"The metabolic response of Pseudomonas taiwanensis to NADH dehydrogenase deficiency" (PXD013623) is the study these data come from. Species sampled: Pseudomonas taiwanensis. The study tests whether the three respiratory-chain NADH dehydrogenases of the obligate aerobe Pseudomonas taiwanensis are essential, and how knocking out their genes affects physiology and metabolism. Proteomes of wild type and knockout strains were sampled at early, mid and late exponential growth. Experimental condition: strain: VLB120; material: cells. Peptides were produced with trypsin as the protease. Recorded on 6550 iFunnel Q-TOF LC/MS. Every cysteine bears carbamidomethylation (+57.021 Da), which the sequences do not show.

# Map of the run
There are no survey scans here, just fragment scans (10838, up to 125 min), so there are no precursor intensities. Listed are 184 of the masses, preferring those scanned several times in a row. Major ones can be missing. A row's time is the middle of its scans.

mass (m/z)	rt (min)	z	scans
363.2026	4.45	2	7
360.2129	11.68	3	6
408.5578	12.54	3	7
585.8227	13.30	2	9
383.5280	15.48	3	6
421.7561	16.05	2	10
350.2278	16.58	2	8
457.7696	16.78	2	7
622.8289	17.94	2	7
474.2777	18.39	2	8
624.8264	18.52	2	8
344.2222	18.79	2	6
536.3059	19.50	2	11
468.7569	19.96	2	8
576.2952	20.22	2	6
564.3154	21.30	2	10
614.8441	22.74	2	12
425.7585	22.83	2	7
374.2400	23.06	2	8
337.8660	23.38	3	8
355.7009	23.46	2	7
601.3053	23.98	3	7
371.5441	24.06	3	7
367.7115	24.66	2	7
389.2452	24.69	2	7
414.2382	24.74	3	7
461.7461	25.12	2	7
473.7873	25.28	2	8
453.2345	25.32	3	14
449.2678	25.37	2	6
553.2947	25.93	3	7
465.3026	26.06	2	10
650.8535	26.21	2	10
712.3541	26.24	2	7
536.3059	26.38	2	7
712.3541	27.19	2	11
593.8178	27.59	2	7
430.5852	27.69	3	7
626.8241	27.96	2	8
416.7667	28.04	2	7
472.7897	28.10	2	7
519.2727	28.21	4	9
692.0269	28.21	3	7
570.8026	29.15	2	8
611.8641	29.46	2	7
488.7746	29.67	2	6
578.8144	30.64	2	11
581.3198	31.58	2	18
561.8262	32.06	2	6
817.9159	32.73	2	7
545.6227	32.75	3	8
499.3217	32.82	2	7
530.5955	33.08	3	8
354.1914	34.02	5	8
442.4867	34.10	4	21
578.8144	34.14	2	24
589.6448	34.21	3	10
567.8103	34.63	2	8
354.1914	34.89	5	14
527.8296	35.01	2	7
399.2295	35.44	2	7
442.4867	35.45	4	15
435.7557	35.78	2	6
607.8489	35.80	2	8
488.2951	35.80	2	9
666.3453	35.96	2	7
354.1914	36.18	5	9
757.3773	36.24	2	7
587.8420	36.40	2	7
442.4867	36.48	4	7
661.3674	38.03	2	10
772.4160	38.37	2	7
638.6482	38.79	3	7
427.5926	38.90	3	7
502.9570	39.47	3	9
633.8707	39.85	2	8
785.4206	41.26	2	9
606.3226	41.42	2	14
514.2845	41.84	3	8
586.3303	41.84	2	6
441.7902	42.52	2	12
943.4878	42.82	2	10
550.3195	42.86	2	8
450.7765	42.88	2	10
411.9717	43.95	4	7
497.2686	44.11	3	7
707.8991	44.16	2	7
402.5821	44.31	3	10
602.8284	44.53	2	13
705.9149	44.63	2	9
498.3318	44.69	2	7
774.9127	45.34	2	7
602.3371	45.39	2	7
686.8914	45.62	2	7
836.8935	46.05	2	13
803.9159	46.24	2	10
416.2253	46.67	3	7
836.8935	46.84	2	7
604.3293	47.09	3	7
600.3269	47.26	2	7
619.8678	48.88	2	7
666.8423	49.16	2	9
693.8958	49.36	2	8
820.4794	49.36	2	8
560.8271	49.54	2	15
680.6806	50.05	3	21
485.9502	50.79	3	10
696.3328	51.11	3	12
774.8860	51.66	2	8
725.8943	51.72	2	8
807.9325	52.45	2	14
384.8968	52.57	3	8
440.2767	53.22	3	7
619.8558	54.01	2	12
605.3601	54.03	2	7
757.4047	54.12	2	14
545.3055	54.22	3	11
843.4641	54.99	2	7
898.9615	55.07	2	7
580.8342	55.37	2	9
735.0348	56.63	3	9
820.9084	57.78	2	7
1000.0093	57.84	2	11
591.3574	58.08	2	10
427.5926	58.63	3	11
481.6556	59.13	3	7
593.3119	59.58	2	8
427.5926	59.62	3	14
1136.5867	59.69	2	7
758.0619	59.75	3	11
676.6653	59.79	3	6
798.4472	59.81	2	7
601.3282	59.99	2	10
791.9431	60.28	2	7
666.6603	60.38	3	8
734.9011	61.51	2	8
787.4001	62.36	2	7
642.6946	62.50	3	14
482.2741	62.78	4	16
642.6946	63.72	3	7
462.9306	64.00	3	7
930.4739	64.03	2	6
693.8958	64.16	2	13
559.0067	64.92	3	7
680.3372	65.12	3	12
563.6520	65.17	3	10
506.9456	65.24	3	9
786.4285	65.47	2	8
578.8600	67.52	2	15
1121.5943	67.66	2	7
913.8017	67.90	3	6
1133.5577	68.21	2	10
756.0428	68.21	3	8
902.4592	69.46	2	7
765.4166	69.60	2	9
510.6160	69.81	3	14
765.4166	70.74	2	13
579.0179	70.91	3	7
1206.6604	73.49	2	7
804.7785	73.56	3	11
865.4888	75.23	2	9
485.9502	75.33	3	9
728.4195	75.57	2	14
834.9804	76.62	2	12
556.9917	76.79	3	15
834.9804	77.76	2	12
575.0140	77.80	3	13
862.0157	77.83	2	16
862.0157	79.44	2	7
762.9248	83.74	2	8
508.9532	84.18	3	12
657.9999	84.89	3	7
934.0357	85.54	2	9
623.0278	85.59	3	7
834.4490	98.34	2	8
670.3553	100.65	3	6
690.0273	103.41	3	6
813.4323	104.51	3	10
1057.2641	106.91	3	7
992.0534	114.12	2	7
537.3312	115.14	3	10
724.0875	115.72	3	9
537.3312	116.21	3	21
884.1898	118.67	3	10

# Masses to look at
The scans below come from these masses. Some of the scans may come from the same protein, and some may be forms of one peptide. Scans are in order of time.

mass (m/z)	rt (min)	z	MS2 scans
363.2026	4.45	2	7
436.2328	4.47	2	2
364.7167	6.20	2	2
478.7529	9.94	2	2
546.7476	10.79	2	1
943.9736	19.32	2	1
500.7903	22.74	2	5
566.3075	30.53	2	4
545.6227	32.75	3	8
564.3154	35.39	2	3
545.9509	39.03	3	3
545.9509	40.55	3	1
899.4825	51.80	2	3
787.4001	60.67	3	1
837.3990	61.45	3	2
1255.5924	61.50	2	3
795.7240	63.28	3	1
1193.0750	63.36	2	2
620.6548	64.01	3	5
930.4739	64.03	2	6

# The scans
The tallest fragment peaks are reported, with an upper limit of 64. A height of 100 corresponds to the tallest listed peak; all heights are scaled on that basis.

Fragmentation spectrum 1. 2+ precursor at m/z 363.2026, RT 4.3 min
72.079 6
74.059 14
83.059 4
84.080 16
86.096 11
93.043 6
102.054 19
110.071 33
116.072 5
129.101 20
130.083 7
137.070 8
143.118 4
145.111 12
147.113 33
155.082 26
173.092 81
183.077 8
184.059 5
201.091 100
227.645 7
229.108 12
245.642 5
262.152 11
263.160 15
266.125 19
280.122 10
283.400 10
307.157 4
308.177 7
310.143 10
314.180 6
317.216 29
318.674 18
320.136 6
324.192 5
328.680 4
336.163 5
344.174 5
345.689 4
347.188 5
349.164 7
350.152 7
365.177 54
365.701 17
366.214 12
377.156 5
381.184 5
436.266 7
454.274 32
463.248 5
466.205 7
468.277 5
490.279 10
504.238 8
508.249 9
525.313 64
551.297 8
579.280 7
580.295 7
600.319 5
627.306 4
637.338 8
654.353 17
Interpretation: AEAHGLK
Confidence: fairly high
Fragment matches:
| m/z | ion |
|---|---|
| 84.080 | imm K-17 |
| 86.096 | imm L/I |
| 102.054 | imm E |
| 110.071 | imm H |
| 129.101 | y1-18 |
| 147.113 | y1 |
| 173.092 | a2 |
| 183.077 | b2-18 |
| 201.091 | b2 |
| 227.645 | y4^2+ |
| 263.160 | y5^2+ |
| 266.125 | int AHG |
| 317.216 | y3 |
| 318.674 | y6-18^2+ |
| 436.266 | y4-18 |
| 454.274 | y4 |
| 466.205 | b5 |
| 525.313 | y5 |
| 551.297 | a6 |
| 579.280 | b6 |
| 637.338 | y6-17 |
| 654.353 | y6 |

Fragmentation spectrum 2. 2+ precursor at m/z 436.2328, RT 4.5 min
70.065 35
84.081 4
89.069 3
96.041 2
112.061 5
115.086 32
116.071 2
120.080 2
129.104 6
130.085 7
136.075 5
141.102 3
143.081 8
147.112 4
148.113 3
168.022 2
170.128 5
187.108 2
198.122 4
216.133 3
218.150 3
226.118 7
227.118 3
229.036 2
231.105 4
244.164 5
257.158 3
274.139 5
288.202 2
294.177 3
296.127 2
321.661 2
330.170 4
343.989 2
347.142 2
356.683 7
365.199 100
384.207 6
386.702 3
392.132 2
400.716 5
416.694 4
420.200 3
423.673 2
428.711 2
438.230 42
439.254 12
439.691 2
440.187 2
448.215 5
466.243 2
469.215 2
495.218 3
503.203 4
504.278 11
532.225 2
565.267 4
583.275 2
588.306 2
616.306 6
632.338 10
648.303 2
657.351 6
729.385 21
Interpretation: AAPQGTGAAK
Confidence: high
Fragment matches:
| m/z | ion |
|---|---|
| 70.065 | imm P |
| 84.081 | imm K-17 |
| 115.086 | a2 |
| 130.085 | y1-17 |
| 143.081 | b2 |
| 147.112 | y1 |
| 198.122 | int PQ-28 |
| 218.150 | y2 |
| 226.118 | int PQ |
| 356.683 | y8-17^2+ |
| 365.199 | y8^2+ |
| 400.716 | y9^2+ |
| 504.278 | y6 |
| 565.267 | b7-18 |
| 583.275 | b7 |
| 632.338 | y7 |
| 729.385 | y8 |

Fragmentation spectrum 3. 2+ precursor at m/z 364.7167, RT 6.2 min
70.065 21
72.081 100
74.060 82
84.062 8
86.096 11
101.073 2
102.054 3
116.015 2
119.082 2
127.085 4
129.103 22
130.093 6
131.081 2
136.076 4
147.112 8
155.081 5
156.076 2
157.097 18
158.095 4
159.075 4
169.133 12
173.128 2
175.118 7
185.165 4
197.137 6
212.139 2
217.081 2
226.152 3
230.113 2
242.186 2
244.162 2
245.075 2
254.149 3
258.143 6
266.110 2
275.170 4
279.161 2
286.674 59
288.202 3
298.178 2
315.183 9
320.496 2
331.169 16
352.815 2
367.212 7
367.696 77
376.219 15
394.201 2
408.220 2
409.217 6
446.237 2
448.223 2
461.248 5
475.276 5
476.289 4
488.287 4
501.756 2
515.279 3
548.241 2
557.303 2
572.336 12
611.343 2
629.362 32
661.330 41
Interpretation: VGPVTQK
Confidence: high
Fragment matches:
| m/z | ion |
|---|---|
| 70.065 | imm P |
| 72.081 | imm V |
| 74.060 | imm T |
| 127.085 | int GP-28 |
| 129.103 | a2 |
| 147.112 | y1 |
| 155.081 | int GP |
| 157.097 | b2 |
| 226.152 | a3 |
| 230.113 | int TQ |
| 254.149 | b3 |
| 258.143 | y2-17 |
| 275.170 | y2 |
| 286.674 | y5^2+ |
| 298.178 | int PVT |
| 315.183 | y6^2+ |
| 376.219 | y3 |
| 572.336 | y5 |
| 611.343 | y6-18 |
| 629.362 | y6 |

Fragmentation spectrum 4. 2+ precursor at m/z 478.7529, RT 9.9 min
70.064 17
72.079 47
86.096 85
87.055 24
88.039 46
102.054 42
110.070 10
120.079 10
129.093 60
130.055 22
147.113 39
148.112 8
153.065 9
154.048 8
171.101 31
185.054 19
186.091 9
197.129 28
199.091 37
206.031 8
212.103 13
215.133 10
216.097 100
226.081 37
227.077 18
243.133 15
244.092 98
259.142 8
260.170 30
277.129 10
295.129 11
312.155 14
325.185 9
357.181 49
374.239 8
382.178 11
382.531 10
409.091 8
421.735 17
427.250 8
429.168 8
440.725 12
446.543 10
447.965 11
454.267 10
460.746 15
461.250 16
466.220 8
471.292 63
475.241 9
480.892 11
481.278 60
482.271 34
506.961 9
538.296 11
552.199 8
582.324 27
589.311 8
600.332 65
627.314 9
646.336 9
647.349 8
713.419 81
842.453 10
Interpretation: NEIEPNIK
Confidence: high
Fragment matches:
| m/z | ion |
|---|---|
| 70.064 | imm P |
| 86.096 | imm L/I |
| 87.055 | a1 |
| 102.054 | imm E |
| 147.113 | y1 |
| 212.103 | int PN |
| 216.097 | a2 |
| 226.081 | b2-18 |
| 243.133 | int EI |
| 244.092 | b2 |
| 325.185 | int PNI |
| 357.181 | b3 |
| 374.239 | y3 |
| 421.735 | y7^2+ |
| 454.267 | y4-17 |
| 471.292 | y4 |
| 582.324 | y5-18 |
| 600.332 | y5 |
| 713.419 | y6 |
| 842.453 | y7 |

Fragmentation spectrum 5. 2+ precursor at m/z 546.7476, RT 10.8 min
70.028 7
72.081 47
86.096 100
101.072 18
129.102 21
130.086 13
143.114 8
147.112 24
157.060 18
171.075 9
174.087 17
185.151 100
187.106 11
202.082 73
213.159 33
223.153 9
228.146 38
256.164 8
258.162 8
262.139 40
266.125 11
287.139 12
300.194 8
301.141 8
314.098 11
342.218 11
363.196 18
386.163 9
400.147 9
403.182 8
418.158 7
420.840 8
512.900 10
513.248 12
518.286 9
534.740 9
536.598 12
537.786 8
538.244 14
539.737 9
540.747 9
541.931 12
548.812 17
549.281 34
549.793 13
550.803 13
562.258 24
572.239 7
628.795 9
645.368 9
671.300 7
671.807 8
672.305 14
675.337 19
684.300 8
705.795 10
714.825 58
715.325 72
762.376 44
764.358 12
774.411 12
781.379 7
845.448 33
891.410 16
Interpretation: SNESINWDK
Confidence: high
Fragment matches:
| m/z | ion |
|---|---|
| 86.096 | imm L/I |
| 129.102 | y1-18 |
| 130.086 | y1-17 |
| 147.112 | y1 |
| 174.087 | a2 |
| 202.082 | b2 |
| 262.139 | y2 |
| 314.098 | b3-17 |
| 400.147 | b4-18 |
| 418.158 | b4 |
| 538.244 | precursor-17^2+ |
| 562.258 | y4 |
| 675.337 | y5 |
| 762.376 | y6 |
| 891.410 | y7 |

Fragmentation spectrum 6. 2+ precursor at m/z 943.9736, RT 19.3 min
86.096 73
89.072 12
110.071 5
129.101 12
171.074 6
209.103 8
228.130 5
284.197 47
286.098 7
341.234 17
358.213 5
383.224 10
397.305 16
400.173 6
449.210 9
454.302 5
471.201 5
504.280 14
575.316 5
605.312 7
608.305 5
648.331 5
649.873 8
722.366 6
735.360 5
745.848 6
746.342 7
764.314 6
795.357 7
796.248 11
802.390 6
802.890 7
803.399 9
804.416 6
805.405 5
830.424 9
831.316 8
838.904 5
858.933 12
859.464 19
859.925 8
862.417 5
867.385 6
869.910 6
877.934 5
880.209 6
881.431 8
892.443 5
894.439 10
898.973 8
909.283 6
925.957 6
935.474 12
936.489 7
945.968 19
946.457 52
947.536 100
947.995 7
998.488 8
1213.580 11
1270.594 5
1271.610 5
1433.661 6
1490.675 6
Interpretation: VAIIGYGSQGHAQACNLK
Confidence: high
Fragment matches:
| m/z | ion |
|---|---|
| 86.096 | imm L/I |
| 110.071 | imm H |
| 129.101 | y1-18 |
| 284.197 | b3 |
| 454.302 | b5 |
| 605.312 | y5 |
| 745.848 | y14^2+ |
| 802.390 | y15^2+ |
| 802.890 | y15^2+ M+1 |
| 803.399 | y15^2+ M+2 |
| 804.416 | y7 |
| 858.933 | y16^2+ |
| 862.417 | b17-17^2+ |
| 894.439 | y17^2+ |
| 935.474 | precursor-17^2+ |
| 998.488 | y9 |
| 1213.580 | y11 |
| 1270.594 | y12 |
| 1433.661 | y13 |
| 1490.675 | y14 |

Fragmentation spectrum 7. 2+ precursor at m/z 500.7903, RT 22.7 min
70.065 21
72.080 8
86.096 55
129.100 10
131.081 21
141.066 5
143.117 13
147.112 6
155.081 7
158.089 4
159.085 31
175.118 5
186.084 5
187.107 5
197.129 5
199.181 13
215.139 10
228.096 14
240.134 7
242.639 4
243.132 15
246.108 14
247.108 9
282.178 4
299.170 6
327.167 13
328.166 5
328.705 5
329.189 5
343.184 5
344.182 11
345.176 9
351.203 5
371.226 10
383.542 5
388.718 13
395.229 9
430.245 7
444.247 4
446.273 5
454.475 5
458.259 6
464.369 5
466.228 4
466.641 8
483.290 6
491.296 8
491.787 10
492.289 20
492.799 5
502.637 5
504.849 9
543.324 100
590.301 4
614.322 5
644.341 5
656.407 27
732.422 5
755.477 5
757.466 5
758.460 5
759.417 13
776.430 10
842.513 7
Interpretation: SASVLPGITR
Confidence: high
Fragment matches:
| m/z | ion |
|---|---|
| 70.065 | imm P |
| 72.080 | imm V |
| 86.096 | imm L/I |
| 131.081 | a2 |
| 141.066 | b2-18 |
| 155.081 | int PG |
| 175.118 | y1 |
| 187.107 | int SV |
| 197.129 | int IT-18 |
| 215.139 | int IT |
| 228.096 | b3-18 |
| 246.108 | b3 |
| 327.167 | b4-18 |
| 328.705 | y6^2+ |
| 345.176 | b4 |
| 371.226 | int ASVL |
| 446.273 | y4 |
| 458.259 | b5 |
| 491.787 | precursor-18^2+ |
| 543.324 | y5 |
| 656.407 | y6 |
| 755.477 | y7 |
| 842.513 | y8 |

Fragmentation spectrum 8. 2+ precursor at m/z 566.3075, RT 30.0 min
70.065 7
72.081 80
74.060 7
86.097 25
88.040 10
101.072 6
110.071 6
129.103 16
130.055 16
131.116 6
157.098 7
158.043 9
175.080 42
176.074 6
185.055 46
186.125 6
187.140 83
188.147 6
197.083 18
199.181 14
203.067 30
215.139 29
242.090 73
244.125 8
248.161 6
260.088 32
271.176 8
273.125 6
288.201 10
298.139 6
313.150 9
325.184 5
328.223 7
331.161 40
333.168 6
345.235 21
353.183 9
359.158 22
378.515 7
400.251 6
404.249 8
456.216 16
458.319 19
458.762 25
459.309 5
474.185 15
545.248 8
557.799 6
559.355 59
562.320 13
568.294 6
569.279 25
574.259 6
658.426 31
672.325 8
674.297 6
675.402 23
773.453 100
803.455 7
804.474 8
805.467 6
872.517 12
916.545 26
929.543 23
Interpretation: DSGVDVTIGLR
Confidence: fairly high
Fragment matches:
| m/z | ion |
|---|---|
| 72.081 | imm V |
| 74.060 | imm T |
| 86.097 | imm L/I |
| 88.040 | a1 |
| 129.103 | int GV-28 |
| 157.098 | int GV |
| 185.055 | b2-18 |
| 203.067 | b2 |
| 215.139 | int TI |
| 260.088 | b3 |
| 271.176 | y2-17 |
| 288.201 | y2 |
| 331.161 | a4 |
| 359.158 | b4 |
| 474.185 | b5 |
| 557.799 | precursor-17^2+ |
| 559.355 | y5 |
| 658.426 | y6 |
| 674.297 | b7 |
| 773.453 | y7 |
| 872.517 | y8 |
| 929.543 | y9 |

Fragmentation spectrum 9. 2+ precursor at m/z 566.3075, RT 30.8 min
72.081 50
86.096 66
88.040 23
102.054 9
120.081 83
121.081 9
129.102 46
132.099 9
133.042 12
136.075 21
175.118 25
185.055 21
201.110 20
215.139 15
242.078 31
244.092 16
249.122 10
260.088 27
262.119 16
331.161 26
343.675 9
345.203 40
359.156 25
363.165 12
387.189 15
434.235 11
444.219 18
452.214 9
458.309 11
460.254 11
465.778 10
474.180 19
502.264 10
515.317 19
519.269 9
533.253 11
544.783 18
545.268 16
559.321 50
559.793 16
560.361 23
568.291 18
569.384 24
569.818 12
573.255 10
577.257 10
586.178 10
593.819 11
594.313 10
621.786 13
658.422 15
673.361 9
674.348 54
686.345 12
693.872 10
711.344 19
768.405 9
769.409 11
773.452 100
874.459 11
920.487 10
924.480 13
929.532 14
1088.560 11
The same precursor as scan 8. Shared peaks include scan 8's b3, b4, b5, y6, y7 and y9.
Interpretation: DSGVDVTIGLR
Confidence: fairly high
Fragment matches:
| m/z | ion |
|---|---|
| 72.081 | imm V |
| 86.096 | imm L/I |
| 88.040 | a1 |
| 175.118 | y1 |
| 185.055 | b2-18 |
| 242.078 | b3-18 |
| 260.088 | b3 |
| 331.161 | a4 |
| 359.156 | b4 |
| 458.309 | y4 |
| 474.180 | b5 |
| 573.255 | b6 |
| 658.422 | y6 |
| 773.452 | y7 |
| 929.532 | y9 |

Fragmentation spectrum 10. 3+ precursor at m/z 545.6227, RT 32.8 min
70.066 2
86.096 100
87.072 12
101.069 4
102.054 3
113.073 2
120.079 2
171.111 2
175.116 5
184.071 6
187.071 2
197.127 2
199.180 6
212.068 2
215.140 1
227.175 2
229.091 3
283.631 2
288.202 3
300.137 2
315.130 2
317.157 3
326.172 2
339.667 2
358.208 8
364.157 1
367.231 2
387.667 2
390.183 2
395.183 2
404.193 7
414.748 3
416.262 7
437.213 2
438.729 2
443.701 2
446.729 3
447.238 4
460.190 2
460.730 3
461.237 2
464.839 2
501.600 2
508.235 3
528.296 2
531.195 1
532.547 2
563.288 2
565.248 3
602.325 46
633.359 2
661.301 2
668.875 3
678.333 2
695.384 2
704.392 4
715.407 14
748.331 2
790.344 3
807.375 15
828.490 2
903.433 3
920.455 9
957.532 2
Interpretation: NNAAHGIEIIGEQLR
Confidence: high
Fragment matches:
| m/z | ion |
|---|---|
| 86.096 | imm L/I |
| 101.069 | imm Q |
| 102.054 | imm E |
| 171.111 | int GI |
| 175.116 | y1 |
| 187.071 | int GE |
| 199.180 | int II-28 |
| 212.068 | b2-17 |
| 227.175 | int II |
| 229.091 | b2 |
| 288.202 | y2 |
| 315.130 | int GEQ |
| 339.667 | b7^2+ |
| 358.208 | y6^2+ |
| 395.183 | b8-18^2+ |
| 404.193 | b8^2+ |
| 414.748 | y7^2+ |
| 416.262 | y3 |
| 437.213 | int HGIE |
| 460.730 | b9^2+ |
| 508.235 | b5 |
| 565.248 | b6 |
| 602.325 | y5 |
| 661.301 | b7-17 |
| 678.333 | b7 |
| 695.384 | y13-17^2+ |
| 715.407 | y6 |
| 790.344 | b8-17 |
| 807.375 | b8 |
| 828.490 | y7 |
| 903.433 | b9-17 |
| 920.455 | b9 |
| 957.532 | y8 |

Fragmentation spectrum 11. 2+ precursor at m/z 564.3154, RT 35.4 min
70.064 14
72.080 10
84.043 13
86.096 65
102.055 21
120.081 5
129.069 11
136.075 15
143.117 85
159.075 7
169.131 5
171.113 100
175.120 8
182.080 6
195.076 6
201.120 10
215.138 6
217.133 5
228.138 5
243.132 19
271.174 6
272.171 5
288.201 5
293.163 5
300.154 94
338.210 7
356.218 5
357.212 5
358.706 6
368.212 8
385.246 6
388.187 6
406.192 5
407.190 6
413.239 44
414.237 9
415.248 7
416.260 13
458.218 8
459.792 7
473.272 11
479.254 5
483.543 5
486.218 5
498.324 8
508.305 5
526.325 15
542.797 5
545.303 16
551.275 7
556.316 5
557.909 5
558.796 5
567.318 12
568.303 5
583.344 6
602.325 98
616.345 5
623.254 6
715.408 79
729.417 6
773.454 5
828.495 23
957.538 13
Relative to scan 10, the neutral mass is about 507.23 Da lighter. The peaks in common include that scan's y1, y2, y3, y5, y6, y7 and y8.
Interpretation: GIEIIGEQLR
Confidence: fairly high
Fragment matches:
| m/z | ion |
|---|---|
| 84.043 | imm E-18 |
| 86.096 | imm L/I |
| 102.055 | imm E |
| 143.117 | a2 |
| 171.113 | b2 |
| 175.120 | y1 |
| 215.138 | int IE-28 |
| 243.132 | int IE |
| 271.174 | y2-17 |
| 288.201 | y2 |
| 300.154 | b3 |
| 356.218 | int IEI |
| 385.246 | a4 |
| 413.239 | b4 |
| 416.260 | y3 |
| 498.324 | a5 |
| 508.305 | b5-18 |
| 526.325 | b5 |
| 545.303 | y4 |
| 583.344 | b6 |
| 602.325 | y5 |
| 715.408 | y6 |
| 828.495 | y7 |
| 957.538 | y8 |

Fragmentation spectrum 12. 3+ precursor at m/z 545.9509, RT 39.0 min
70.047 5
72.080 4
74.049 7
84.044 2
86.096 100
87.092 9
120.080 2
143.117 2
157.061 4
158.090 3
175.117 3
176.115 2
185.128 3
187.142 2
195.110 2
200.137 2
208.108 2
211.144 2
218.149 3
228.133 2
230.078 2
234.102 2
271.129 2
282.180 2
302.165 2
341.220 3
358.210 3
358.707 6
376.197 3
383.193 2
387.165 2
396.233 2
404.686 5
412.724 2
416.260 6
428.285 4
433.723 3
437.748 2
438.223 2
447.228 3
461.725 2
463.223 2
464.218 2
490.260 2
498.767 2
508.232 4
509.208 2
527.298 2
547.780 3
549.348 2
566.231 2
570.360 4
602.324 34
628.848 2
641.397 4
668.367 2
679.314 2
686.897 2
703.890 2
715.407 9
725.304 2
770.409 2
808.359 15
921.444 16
Against scan 10, the neutral mass is about 0.98 Da heavier. The peaks in common include that scan's y1, y3, y5, y6 and y6^2+. Shifted by that mass: that scan's b2 to 230.078, b5 to 509.208, b6 to 566.231, b7 to 679.314, b8 to 808.359.
Interpretation: N(deam)NAAHGIEIIGEQLR
Confidence: medium
Other possibilities: NN(deam)AAHGIEIIGEQLR [very low]
These differ only in where the modification sits.
Fragment matches, taking the likeliest candidate:
| m/z | ion |
|---|---|
| 84.044 | imm E-18 |
| 86.096 | imm L/I |
| 158.090 | y1-17 |
| 175.117 | y1 |
| 230.078 | b2 |
| 358.210 | y6^2+ |
| 404.686 | b8^2+ |
| 416.260 | y3 |
| 509.208 | b5 |
| 527.298 | y4-18 |
| 566.231 | b6 |
| 602.324 | y5 |
| 668.367 | y12^2+ |
| 679.314 | b7 |
| 703.890 | y13^2+ |
| 715.407 | y6 |
| 808.359 | b8 |
| 921.444 | b9 |

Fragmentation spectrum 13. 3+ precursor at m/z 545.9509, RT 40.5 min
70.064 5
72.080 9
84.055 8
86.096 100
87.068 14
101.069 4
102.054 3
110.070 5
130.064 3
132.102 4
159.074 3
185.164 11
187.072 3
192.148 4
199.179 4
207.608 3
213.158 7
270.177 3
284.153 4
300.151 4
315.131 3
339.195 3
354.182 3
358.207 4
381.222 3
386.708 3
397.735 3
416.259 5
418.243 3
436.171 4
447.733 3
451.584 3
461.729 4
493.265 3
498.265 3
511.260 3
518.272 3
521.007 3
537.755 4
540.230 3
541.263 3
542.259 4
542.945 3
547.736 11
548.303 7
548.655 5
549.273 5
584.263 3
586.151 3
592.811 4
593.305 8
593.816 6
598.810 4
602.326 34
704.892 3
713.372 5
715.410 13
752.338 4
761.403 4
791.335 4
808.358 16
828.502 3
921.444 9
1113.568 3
Compared with scan 10, the neutral mass is about 0.98 Da heavier. Recurring here: that scan's y3, y5, y6, y6^2+ and y7. Moved by the same mass: that scan's b8 to 808.358, b9 to 921.444.
Interpretation: NN(deam)AAHGIEIIGEQLR
Confidence: low
Other possibilities: N(deam)NAAHGIEIIGEQLR [very low]
These differ only in where the modification sits.
Fragment matches, taking the likeliest candidate:
| m/z | ion |
|---|---|
| 86.096 | imm L/I |
| 102.054 | imm E |
| 110.070 | imm H |
| 187.072 | int N(deam)A |
| 315.131 | int GEQ |
| 358.207 | y6^2+ |
| 416.259 | y3 |
| 602.326 | y5 |
| 715.410 | y6 |
| 761.403 | y14^2+ |
| 791.335 | b8-17 |
| 808.358 | b8 |
| 828.502 | y7 |
| 921.444 | b9 |

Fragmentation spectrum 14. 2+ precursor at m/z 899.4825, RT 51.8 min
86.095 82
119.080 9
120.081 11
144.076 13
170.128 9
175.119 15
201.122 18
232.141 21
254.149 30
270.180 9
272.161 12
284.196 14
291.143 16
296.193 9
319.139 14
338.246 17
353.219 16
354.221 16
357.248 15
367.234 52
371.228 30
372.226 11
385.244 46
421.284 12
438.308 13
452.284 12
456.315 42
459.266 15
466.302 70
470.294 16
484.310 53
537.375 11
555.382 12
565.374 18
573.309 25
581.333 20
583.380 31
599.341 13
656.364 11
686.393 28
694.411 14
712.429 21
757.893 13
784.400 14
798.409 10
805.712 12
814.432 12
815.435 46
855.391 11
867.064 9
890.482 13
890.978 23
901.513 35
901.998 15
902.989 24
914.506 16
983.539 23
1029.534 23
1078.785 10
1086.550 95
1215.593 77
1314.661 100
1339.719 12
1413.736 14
Interpretation: LGLTVVEGDVEINNLGR
Confidence: high
Fragment matches:
| m/z | ion |
|---|---|
| 86.095 | imm L/I |
| 175.119 | y1 |
| 201.122 | int TV |
| 232.141 | y2 |
| 254.149 | int GLT-18 |
| 272.161 | int GLT |
| 284.196 | b3 |
| 357.248 | a4 |
| 367.234 | b4-18 |
| 371.228 | int GLTV |
| 385.244 | b4 |
| 456.315 | a5 |
| 459.266 | y4 |
| 466.302 | b5-18 |
| 484.310 | b5 |
| 555.382 | a6 |
| 565.374 | b6-18 |
| 573.309 | y5 |
| 583.380 | b6 |
| 686.393 | y6 |
| 694.411 | b7-18 |
| 712.429 | b7 |
| 757.893 | y14^2+ |
| 798.409 | y7-17 |
| 814.432 | y15^2+ |
| 815.435 | y7 |
| 890.482 | precursor-18^2+ |
| 890.978 | precursor-17^2+ |
| 914.506 | y8 |
| 983.539 | b10 |
| 1029.534 | y9 |
| 1086.550 | y10 |
| 1215.593 | y11 |
| 1314.661 | y12 |
| 1339.719 | b13 |
| 1413.736 | y13 |

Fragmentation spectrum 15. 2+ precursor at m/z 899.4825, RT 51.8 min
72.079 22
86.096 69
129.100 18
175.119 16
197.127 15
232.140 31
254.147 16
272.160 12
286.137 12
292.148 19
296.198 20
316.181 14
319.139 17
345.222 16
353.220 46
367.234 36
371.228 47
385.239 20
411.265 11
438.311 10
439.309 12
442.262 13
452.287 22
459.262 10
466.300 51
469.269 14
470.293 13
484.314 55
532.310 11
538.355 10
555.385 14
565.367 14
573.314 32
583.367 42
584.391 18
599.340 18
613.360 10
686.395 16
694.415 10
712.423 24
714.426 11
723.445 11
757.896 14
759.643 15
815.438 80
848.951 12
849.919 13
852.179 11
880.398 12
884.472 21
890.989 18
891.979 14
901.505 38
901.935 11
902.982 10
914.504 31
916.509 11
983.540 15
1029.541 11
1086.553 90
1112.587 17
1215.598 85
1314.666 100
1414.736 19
The same precursor as scan 14 and at about the same time. Shared peaks include that scan's y6, y7, y8, y9, y10, y11, y12 and y14^2+.
Interpretation: LGLTVVEGDVEINNLGR
Confidence: high
Fragment matches:
| m/z | ion |
|---|---|
| 72.079 | imm V |
| 86.096 | imm L/I |
| 175.119 | y1 |
| 232.140 | y2 |
| 272.160 | int GLT |
| 345.222 | y3 |
| 367.234 | b4-18 |
| 371.228 | int GLTV |
| 385.239 | b4 |
| 459.262 | y4 |
| 466.300 | b5-18 |
| 484.314 | b5 |
| 565.367 | b6-18 |
| 573.314 | y5 |
| 686.395 | y6 |
| 694.415 | b7-18 |
| 712.423 | b7 |
| 757.896 | y14^2+ |
| 815.438 | y7 |
| 884.472 | b9 |
| 914.504 | y8 |
| 983.540 | b10 |
| 1029.541 | y9 |
| 1086.553 | y10 |
| 1112.587 | b11 |
| 1215.598 | y11 |
| 1314.666 | y12 |

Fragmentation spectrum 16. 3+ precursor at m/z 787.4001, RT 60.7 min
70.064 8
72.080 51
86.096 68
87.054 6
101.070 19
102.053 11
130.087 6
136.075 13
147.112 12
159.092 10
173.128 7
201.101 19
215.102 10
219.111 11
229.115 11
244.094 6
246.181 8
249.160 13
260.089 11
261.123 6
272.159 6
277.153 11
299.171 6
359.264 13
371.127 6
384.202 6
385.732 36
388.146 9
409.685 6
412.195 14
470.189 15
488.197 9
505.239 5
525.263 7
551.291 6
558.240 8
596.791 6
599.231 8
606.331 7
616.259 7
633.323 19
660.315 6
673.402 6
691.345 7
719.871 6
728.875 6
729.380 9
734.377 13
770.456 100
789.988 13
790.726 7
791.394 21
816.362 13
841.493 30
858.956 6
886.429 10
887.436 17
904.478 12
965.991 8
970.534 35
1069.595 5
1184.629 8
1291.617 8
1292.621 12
Interpretation: LYNELTGIQSGDVEAPAGWIVK
Confidence: high
Fragment matches:
| m/z | ion |
|---|---|
| 70.064 | imm P |
| 72.080 | imm V |
| 86.096 | imm L/I |
| 87.054 | imm N |
| 101.070 | imm Q |
| 102.053 | imm E |
| 130.087 | y1-17 |
| 136.075 | imm Y |
| 147.112 | y1 |
| 159.092 | imm W |
| 215.102 | int DV |
| 244.094 | int NE |
| 246.181 | y2 |
| 249.160 | a2 |
| 260.089 | int SGD |
| 272.159 | int LTG |
| 277.153 | b2 |
| 299.171 | int GIQ |
| 359.264 | y3 |
| 385.732 | y7^2+ |
| 388.146 | int QSGD |
| 412.195 | int PAGW |
| 633.323 | b5 |
| 673.402 | y6 |
| 719.871 | y14-18^2+ |
| 728.875 | y14^2+ |
| 729.380 | y14^2+ M+1 |
| 734.377 | b6 |
| 770.456 | y7 |
| 791.394 | b7 |
| 841.493 | y8 |
| 904.478 | b8 |
| 970.534 | y9 |
| 1069.595 | y10 |
| 1184.629 | y11 |
| 1291.617 | b12 |
| 1292.621 | b12 M+1 |

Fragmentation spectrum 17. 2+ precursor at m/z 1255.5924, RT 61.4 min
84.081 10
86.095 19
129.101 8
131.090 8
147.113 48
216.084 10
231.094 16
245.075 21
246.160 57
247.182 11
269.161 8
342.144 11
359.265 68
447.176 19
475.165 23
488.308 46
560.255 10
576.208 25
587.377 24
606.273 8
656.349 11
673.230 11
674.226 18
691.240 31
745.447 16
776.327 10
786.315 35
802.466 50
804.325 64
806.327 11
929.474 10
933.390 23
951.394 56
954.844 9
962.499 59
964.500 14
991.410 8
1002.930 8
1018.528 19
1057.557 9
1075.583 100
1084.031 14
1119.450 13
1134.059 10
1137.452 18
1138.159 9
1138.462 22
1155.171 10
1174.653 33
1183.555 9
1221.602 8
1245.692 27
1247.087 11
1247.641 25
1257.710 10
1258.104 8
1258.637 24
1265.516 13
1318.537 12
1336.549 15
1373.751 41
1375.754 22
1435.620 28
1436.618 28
Interpretation: DETETDLFGEQAVLCGGTVELVK
Confidence: high
Fragment matches:
| m/z | ion |
|---|---|
| 84.081 | imm K-17 |
| 86.095 | imm L/I |
| 129.101 | y1-18 |
| 147.113 | y1 |
| 245.075 | b2 |
| 359.265 | y3 |
| 475.165 | b4 |
| 488.308 | y4 |
| 576.208 | b5 |
| 587.377 | y5 |
| 673.230 | b6-18 |
| 691.240 | b6 |
| 745.447 | y7 |
| 776.327 | a7 |
| 786.315 | b7-18 |
| 802.466 | y8 |
| 804.325 | b7 |
| 933.390 | b8-18 |
| 951.394 | b8 |
| 962.499 | y9 |
| 1018.528 | y19^2+ |
| 1057.557 | y10-18 |
| 1075.583 | y10 |
| 1119.450 | b10-18 |
| 1137.452 | b10 |
| 1138.462 | b10 M+1 |
| 1174.653 | y11 |
| 1245.692 | y12 |
| 1247.087 | precursor-17^2+ |
| 1265.516 | b11 |
| 1318.537 | b12-18 |
| 1336.549 | b12 |
| 1373.751 | y13 |
| 1435.620 | b13 |
| 1436.618 | b13 M+1 |

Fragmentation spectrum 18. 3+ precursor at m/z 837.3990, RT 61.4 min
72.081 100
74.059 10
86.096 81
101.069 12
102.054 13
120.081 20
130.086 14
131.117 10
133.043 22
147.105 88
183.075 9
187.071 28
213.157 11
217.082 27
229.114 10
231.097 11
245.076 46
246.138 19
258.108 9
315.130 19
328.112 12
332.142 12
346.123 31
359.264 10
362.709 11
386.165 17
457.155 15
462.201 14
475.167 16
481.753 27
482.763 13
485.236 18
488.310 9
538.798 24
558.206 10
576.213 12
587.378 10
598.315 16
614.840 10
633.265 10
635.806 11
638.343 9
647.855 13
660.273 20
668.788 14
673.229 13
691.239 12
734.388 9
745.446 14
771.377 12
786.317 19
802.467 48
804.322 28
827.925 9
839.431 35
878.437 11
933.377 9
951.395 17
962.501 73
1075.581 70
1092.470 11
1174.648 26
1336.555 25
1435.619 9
Same neutral mass as scan 17, in a different charge state and at about the same time. The peaks in common include that scan's y3, y4, y5, y7, y8, y9, y10 and y11.
Interpretation: DETETDLFGEQAVLCGGTVELVK
Confidence: high
Fragment matches:
| m/z | ion |
|---|---|
| 72.081 | imm V |
| 74.059 | y1^2+ |
| 86.096 | imm L/I |
| 101.069 | imm Q |
| 102.054 | imm E |
| 120.081 | imm F |
| 130.086 | y1-17 |
| 133.043 | imm C(cam) |
| 187.071 | int GE |
| 217.082 | a2 |
| 231.097 | int ET |
| 245.076 | b2 |
| 258.108 | int EQ |
| 315.130 | int GEQ |
| 328.112 | b3-18 |
| 332.142 | int TET |
| 346.123 | b3 |
| 359.264 | y3 |
| 386.165 | int GEQA |
| 457.155 | b4-18 |
| 462.201 | int FGEQ |
| 475.167 | b4 |
| 481.753 | y9^2+ |
| 488.310 | y4 |
| 558.206 | b5-18 |
| 576.213 | b5 |
| 587.378 | y5 |
| 614.840 | y12-17^2+ |
| 673.229 | b6-18 |
| 691.239 | b6 |
| 745.446 | y7 |
| 786.317 | b7-18 |
| 802.467 | y8 |
| 804.322 | b7 |
| 933.377 | b8-18 |
| 951.395 | b8 |
| 962.501 | y9 |
| 1075.581 | y10 |
| 1174.648 | y11 |
| 1336.555 | b12 |
| 1435.619 | b13 |

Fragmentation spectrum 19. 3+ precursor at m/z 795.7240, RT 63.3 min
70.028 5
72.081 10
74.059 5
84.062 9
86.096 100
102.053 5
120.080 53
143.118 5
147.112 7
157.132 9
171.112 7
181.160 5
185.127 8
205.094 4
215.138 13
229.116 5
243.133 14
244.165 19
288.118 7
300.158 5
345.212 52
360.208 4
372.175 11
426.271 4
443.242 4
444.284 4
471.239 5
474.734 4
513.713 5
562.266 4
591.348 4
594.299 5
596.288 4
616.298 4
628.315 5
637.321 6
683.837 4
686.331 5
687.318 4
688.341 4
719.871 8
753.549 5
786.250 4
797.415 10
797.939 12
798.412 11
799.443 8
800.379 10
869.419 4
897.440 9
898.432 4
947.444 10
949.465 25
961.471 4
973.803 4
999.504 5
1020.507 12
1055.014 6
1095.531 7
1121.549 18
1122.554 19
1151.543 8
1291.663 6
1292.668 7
Interpretation: IEEVGSANFFGITADNEFVTPK
Confidence: high
Fragment matches:
| m/z | ion |
|---|---|
| 72.081 | imm V |
| 74.059 | y1^2+ |
| 86.096 | imm L/I |
| 102.053 | imm E |
| 120.080 | imm F |
| 143.118 | int GI-28 |
| 147.112 | y1 |
| 171.112 | int GI |
| 215.138 | a2 |
| 229.116 | int EV |
| 243.133 | b2 |
| 244.165 | y2 |
| 288.118 | int TAD |
| 345.212 | y3 |
| 372.175 | b3 |
| 426.271 | y4-18 |
| 444.284 | y4 |
| 471.239 | b4 |
| 591.348 | y5 |
| 637.321 | y12-18^2+ |
| 686.331 | b7 |
| 719.871 | y13^2+ |
| 800.379 | b8 |
| 947.444 | b9 |
| 949.465 | y8 |
| 1020.507 | y9 |
| 1121.549 | y10 |
| 1122.554 | y10 M+1 |
| 1151.543 | b11 |
| 1291.663 | y12 |
| 1292.668 | y12 M+1 |

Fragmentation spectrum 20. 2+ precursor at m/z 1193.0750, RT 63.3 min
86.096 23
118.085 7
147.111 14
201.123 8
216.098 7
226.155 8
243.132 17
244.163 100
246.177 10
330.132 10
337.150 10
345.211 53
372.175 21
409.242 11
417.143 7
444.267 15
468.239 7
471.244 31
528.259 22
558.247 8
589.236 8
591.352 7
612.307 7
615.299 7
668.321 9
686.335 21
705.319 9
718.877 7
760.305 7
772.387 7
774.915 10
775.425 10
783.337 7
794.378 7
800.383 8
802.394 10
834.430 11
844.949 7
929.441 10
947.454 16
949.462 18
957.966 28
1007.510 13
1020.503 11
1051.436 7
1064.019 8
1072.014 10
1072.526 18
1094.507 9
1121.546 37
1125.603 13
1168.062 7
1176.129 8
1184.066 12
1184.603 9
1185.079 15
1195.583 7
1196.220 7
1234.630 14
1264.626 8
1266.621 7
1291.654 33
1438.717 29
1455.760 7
Same neutral mass as scan 19, at another charge and at about the same time. Recurring here: that scan's y1, y2, y3, y5, y8, y9, y10 and y12.
Interpretation: IEEVGSANFFGITADNEFVTPK
Confidence: high
Fragment matches:
| m/z | ion |
|---|---|
| 86.096 | imm L/I |
| 147.111 | y1 |
| 201.123 | int VT |
| 216.098 | int GSA |
| 226.155 | y2-18 |
| 243.132 | b2 |
| 244.163 | y2 |
| 345.211 | y3 |
| 372.175 | b3 |
| 471.244 | b4 |
| 528.259 | b5 |
| 591.352 | y5 |
| 615.299 | b6 |
| 668.321 | b7-18 |
| 686.335 | b7 |
| 772.387 | a8 |
| 783.337 | b8-17 |
| 800.383 | b8 |
| 834.430 | y7 |
| 929.441 | y17^2+ |
| 947.454 | b9 |
| 949.462 | y8 |
| 957.966 | y18^2+ |
| 1007.510 | y19^2+ |
| 1020.503 | y9 |
| 1072.014 | y20^2+ |
| 1094.507 | b10 |
| 1121.546 | y10 |
| 1184.066 | precursor-18^2+ |
| 1234.630 | y11 |
| 1264.626 | b12 |
| 1291.654 | y12 |
| 1438.717 | y13 |

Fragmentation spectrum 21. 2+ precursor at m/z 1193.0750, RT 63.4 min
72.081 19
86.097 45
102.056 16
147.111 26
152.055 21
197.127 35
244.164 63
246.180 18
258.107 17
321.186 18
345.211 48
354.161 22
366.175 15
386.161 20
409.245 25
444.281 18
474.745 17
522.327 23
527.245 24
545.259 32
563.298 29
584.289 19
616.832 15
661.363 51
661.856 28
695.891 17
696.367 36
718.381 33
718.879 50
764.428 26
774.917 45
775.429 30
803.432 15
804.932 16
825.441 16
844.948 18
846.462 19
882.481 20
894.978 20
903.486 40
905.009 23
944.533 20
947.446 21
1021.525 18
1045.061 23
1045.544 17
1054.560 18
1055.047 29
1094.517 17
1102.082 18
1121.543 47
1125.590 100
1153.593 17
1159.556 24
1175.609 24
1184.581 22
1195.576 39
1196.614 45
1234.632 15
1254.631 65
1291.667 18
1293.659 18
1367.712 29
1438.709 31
Same precursor as scan 20 and at about the same time. Shared peaks include that scan's b10, y1, y2, y3, y10, y11, y12 and y13.
Interpretation: IEEVGSANFFGITADNEFVTPK
Confidence: fairly high
Fragment matches:
| m/z | ion |
|---|---|
| 72.081 | imm V |
| 86.097 | imm L/I |
| 147.111 | y1 |
| 244.164 | y2 |
| 345.211 | y3 |
| 354.161 | b3-18 |
| 444.281 | y4 |
| 947.446 | b9 |
| 1094.517 | b10 |
| 1121.543 | y10 |
| 1184.581 | precursor-17^2+ |
| 1234.632 | y11 |
| 1291.667 | y12 |
| 1438.709 | y13 |

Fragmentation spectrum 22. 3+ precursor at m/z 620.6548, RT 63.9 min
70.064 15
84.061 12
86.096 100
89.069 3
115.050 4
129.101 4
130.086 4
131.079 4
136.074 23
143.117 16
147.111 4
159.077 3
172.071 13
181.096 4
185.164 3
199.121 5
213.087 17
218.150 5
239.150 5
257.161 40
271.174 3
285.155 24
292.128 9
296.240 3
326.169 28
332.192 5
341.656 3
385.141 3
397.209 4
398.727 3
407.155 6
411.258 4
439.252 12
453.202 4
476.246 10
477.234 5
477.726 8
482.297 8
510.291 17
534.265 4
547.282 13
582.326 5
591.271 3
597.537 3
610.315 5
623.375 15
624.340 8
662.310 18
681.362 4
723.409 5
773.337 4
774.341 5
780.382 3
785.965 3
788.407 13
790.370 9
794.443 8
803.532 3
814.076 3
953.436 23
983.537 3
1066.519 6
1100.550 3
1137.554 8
Interpretation: GGGIPDLIAIYQDASGNAK
Confidence: high
Fragment matches:
| m/z | ion |
|---|---|
| 70.064 | imm P |
| 86.096 | imm L/I |
| 115.050 | b2 |
| 129.101 | y1-18 |
| 130.086 | y1-17 |
| 136.074 | imm Y |
| 147.111 | y1 |
| 159.077 | int AS |
| 172.071 | b3 |
| 213.087 | int PD |
| 218.150 | y2 |
| 257.161 | a4 |
| 285.155 | b4 |
| 292.128 | int YQ |
| 326.169 | int IPD |
| 332.192 | y3 |
| 407.155 | int YQD |
| 439.252 | int IPDL |
| 476.246 | y5 |
| 510.291 | int PDLIA |
| 547.282 | y6 |
| 582.326 | a7 |
| 610.315 | b7 |
| 623.375 | int PDLIAI |
| 662.310 | y7 |
| 723.409 | b8 |
| 773.337 | y8-17 |
| 788.407 | y15^2+ |
| 790.370 | y8 |
| 794.443 | b9 |
| 953.436 | y9 |
| 1066.519 | y10 |
| 1137.554 | y11 |

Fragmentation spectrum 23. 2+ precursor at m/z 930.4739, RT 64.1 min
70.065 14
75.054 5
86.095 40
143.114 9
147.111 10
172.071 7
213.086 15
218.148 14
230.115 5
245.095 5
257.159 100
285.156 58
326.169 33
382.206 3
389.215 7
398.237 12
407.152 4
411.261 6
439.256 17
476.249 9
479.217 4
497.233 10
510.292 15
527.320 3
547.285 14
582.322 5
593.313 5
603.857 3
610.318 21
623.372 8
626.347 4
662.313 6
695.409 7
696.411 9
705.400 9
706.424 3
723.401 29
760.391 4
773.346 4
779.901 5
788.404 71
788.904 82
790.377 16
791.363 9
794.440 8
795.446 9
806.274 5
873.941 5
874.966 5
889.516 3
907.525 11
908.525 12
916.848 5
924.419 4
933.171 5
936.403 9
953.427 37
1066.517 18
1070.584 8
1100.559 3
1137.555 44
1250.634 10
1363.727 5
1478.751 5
The same neutral mass as scan 22, in a different charge state and at about the same time. Shared peaks include that scan's y5, y6, y7, y8, y9, y10, y11 and y15^2+.
Interpretation: GGGIPDLIAIYQDASGNAK
Confidence: high
Fragment matches:
| m/z | ion |
|---|---|
| 70.065 | imm P |
| 86.095 | imm L/I |
| 147.111 | y1 |
| 172.071 | b3 |
| 213.086 | int PD |
| 218.148 | y2 |
| 257.159 | a4 |
| 285.156 | b4 |
| 326.169 | int IPD |
| 382.206 | b5 |
| 389.215 | y4 |
| 439.256 | int IPDL |
| 476.249 | y5 |
| 479.217 | b6-18 |
| 497.233 | b6 |
| 510.292 | int PDLIA |
| 547.285 | y6 |
| 582.322 | a7 |
| 610.318 | b7 |
| 623.372 | int PDLIAI |
| 662.313 | y7 |
| 695.409 | a8 |
| 705.400 | b8-18 |
| 723.401 | b8 |
| 773.346 | y8-17 |
| 779.901 | y15-17^2+ |
| 788.404 | y15^2+ |
| 788.904 | y15^2+ M+1 |
| 790.377 | y8 |
| 794.440 | b9 |
| 889.516 | b10-18 |
| 907.525 | b10 |
| 908.525 | b10 M+1 |
| 936.403 | y9-17 |
| 953.427 | y9 |
| 1066.517 | y10 |
| 1070.584 | b11 |
| 1137.555 | y11 |
| 1250.634 | y12 |
| 1363.727 | y13 |
| 1478.751 | y14 |

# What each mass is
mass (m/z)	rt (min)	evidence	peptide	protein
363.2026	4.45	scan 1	AEAHGLK	ilvC
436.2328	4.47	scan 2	AAPQGTGAAK	Branched-chain-amino-acid aminotransferase (A0ABR6V3X4)
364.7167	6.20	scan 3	VGPVTQK	Branched-chain-amino-acid aminotransferase (A0ABR6V3X4)
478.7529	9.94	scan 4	NEIEPNIK	ilvC
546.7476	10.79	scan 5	SNESINWDK	Branched-chain-amino-acid aminotransferase (A0ABR6V3X4)
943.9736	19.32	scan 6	VAIIGYGSQGHAQACNLK	ilvC
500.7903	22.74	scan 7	SASVLPGITR	Branched-chain-amino-acid aminotransferase (A0ABR6V3X4)
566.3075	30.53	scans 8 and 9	DSGVDVTIGLR	ilvC
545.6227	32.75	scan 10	NNAAHGIEIIGEQLR	ilvC
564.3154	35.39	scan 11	GIEIIGEQLR	ilvC
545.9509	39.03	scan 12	N(deam)NAAHGIEIIGEQLR (site uncertain)	ilvC
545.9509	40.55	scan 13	NN(deam)AAHGIEIIGEQLR (uncertain)	ilvC, if the peptide is right
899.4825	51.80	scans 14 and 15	LGLTVVEGDVEINNLGR	Branched-chain-amino-acid aminotransferase (A0ABR6V3X4)
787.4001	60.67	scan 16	LYNELTGIQSGDVEAPAGWIVK	Branched-chain-amino-acid aminotransferase (A0ABR6V3X4)
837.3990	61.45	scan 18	DETETDLFGEQAVLCGGTVELVK	ilvC
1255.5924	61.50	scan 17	DETETDLFGEQAVLCGGTVELVK	ilvC
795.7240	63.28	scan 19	IEEVGSANFFGITADNEFVTPK	Branched-chain-amino-acid aminotransferase (A0ABR6V3X4)
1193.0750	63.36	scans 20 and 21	IEEVGSANFFGITADNEFVTPK	Branched-chain-amino-acid aminotransferase (A0ABR6V3X4)
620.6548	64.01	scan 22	GGGIPDLIAIYQDASGNAK	ilvC
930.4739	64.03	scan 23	GGGIPDLIAIYQDASGNAK	ilvC

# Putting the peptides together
- Scans 1, 4, 6, 8, 9, 10, 11, 12, 17, 18, 22 and 23: 8 peptides of Ketol-acid reductoisomerase (NADP(+)) (ilvC, A0ABR6VEE1). These scans cover residues 19-47, 56-62, 91-98, 143-161, 185-207 and 307-321 of its 338 residues. Scan 13 may belong here too.
- Scans 2, 3, 5, 7, 14, 15, 16, 19, 20 and 21: 7 peptides of Branched-chain-amino-acid aminotransferase (HU747_06125, A0ABR6V3X4). These scans cover residues 2-10, 174-183, 217-248, 259-275 and 309-337 of its 339 residues.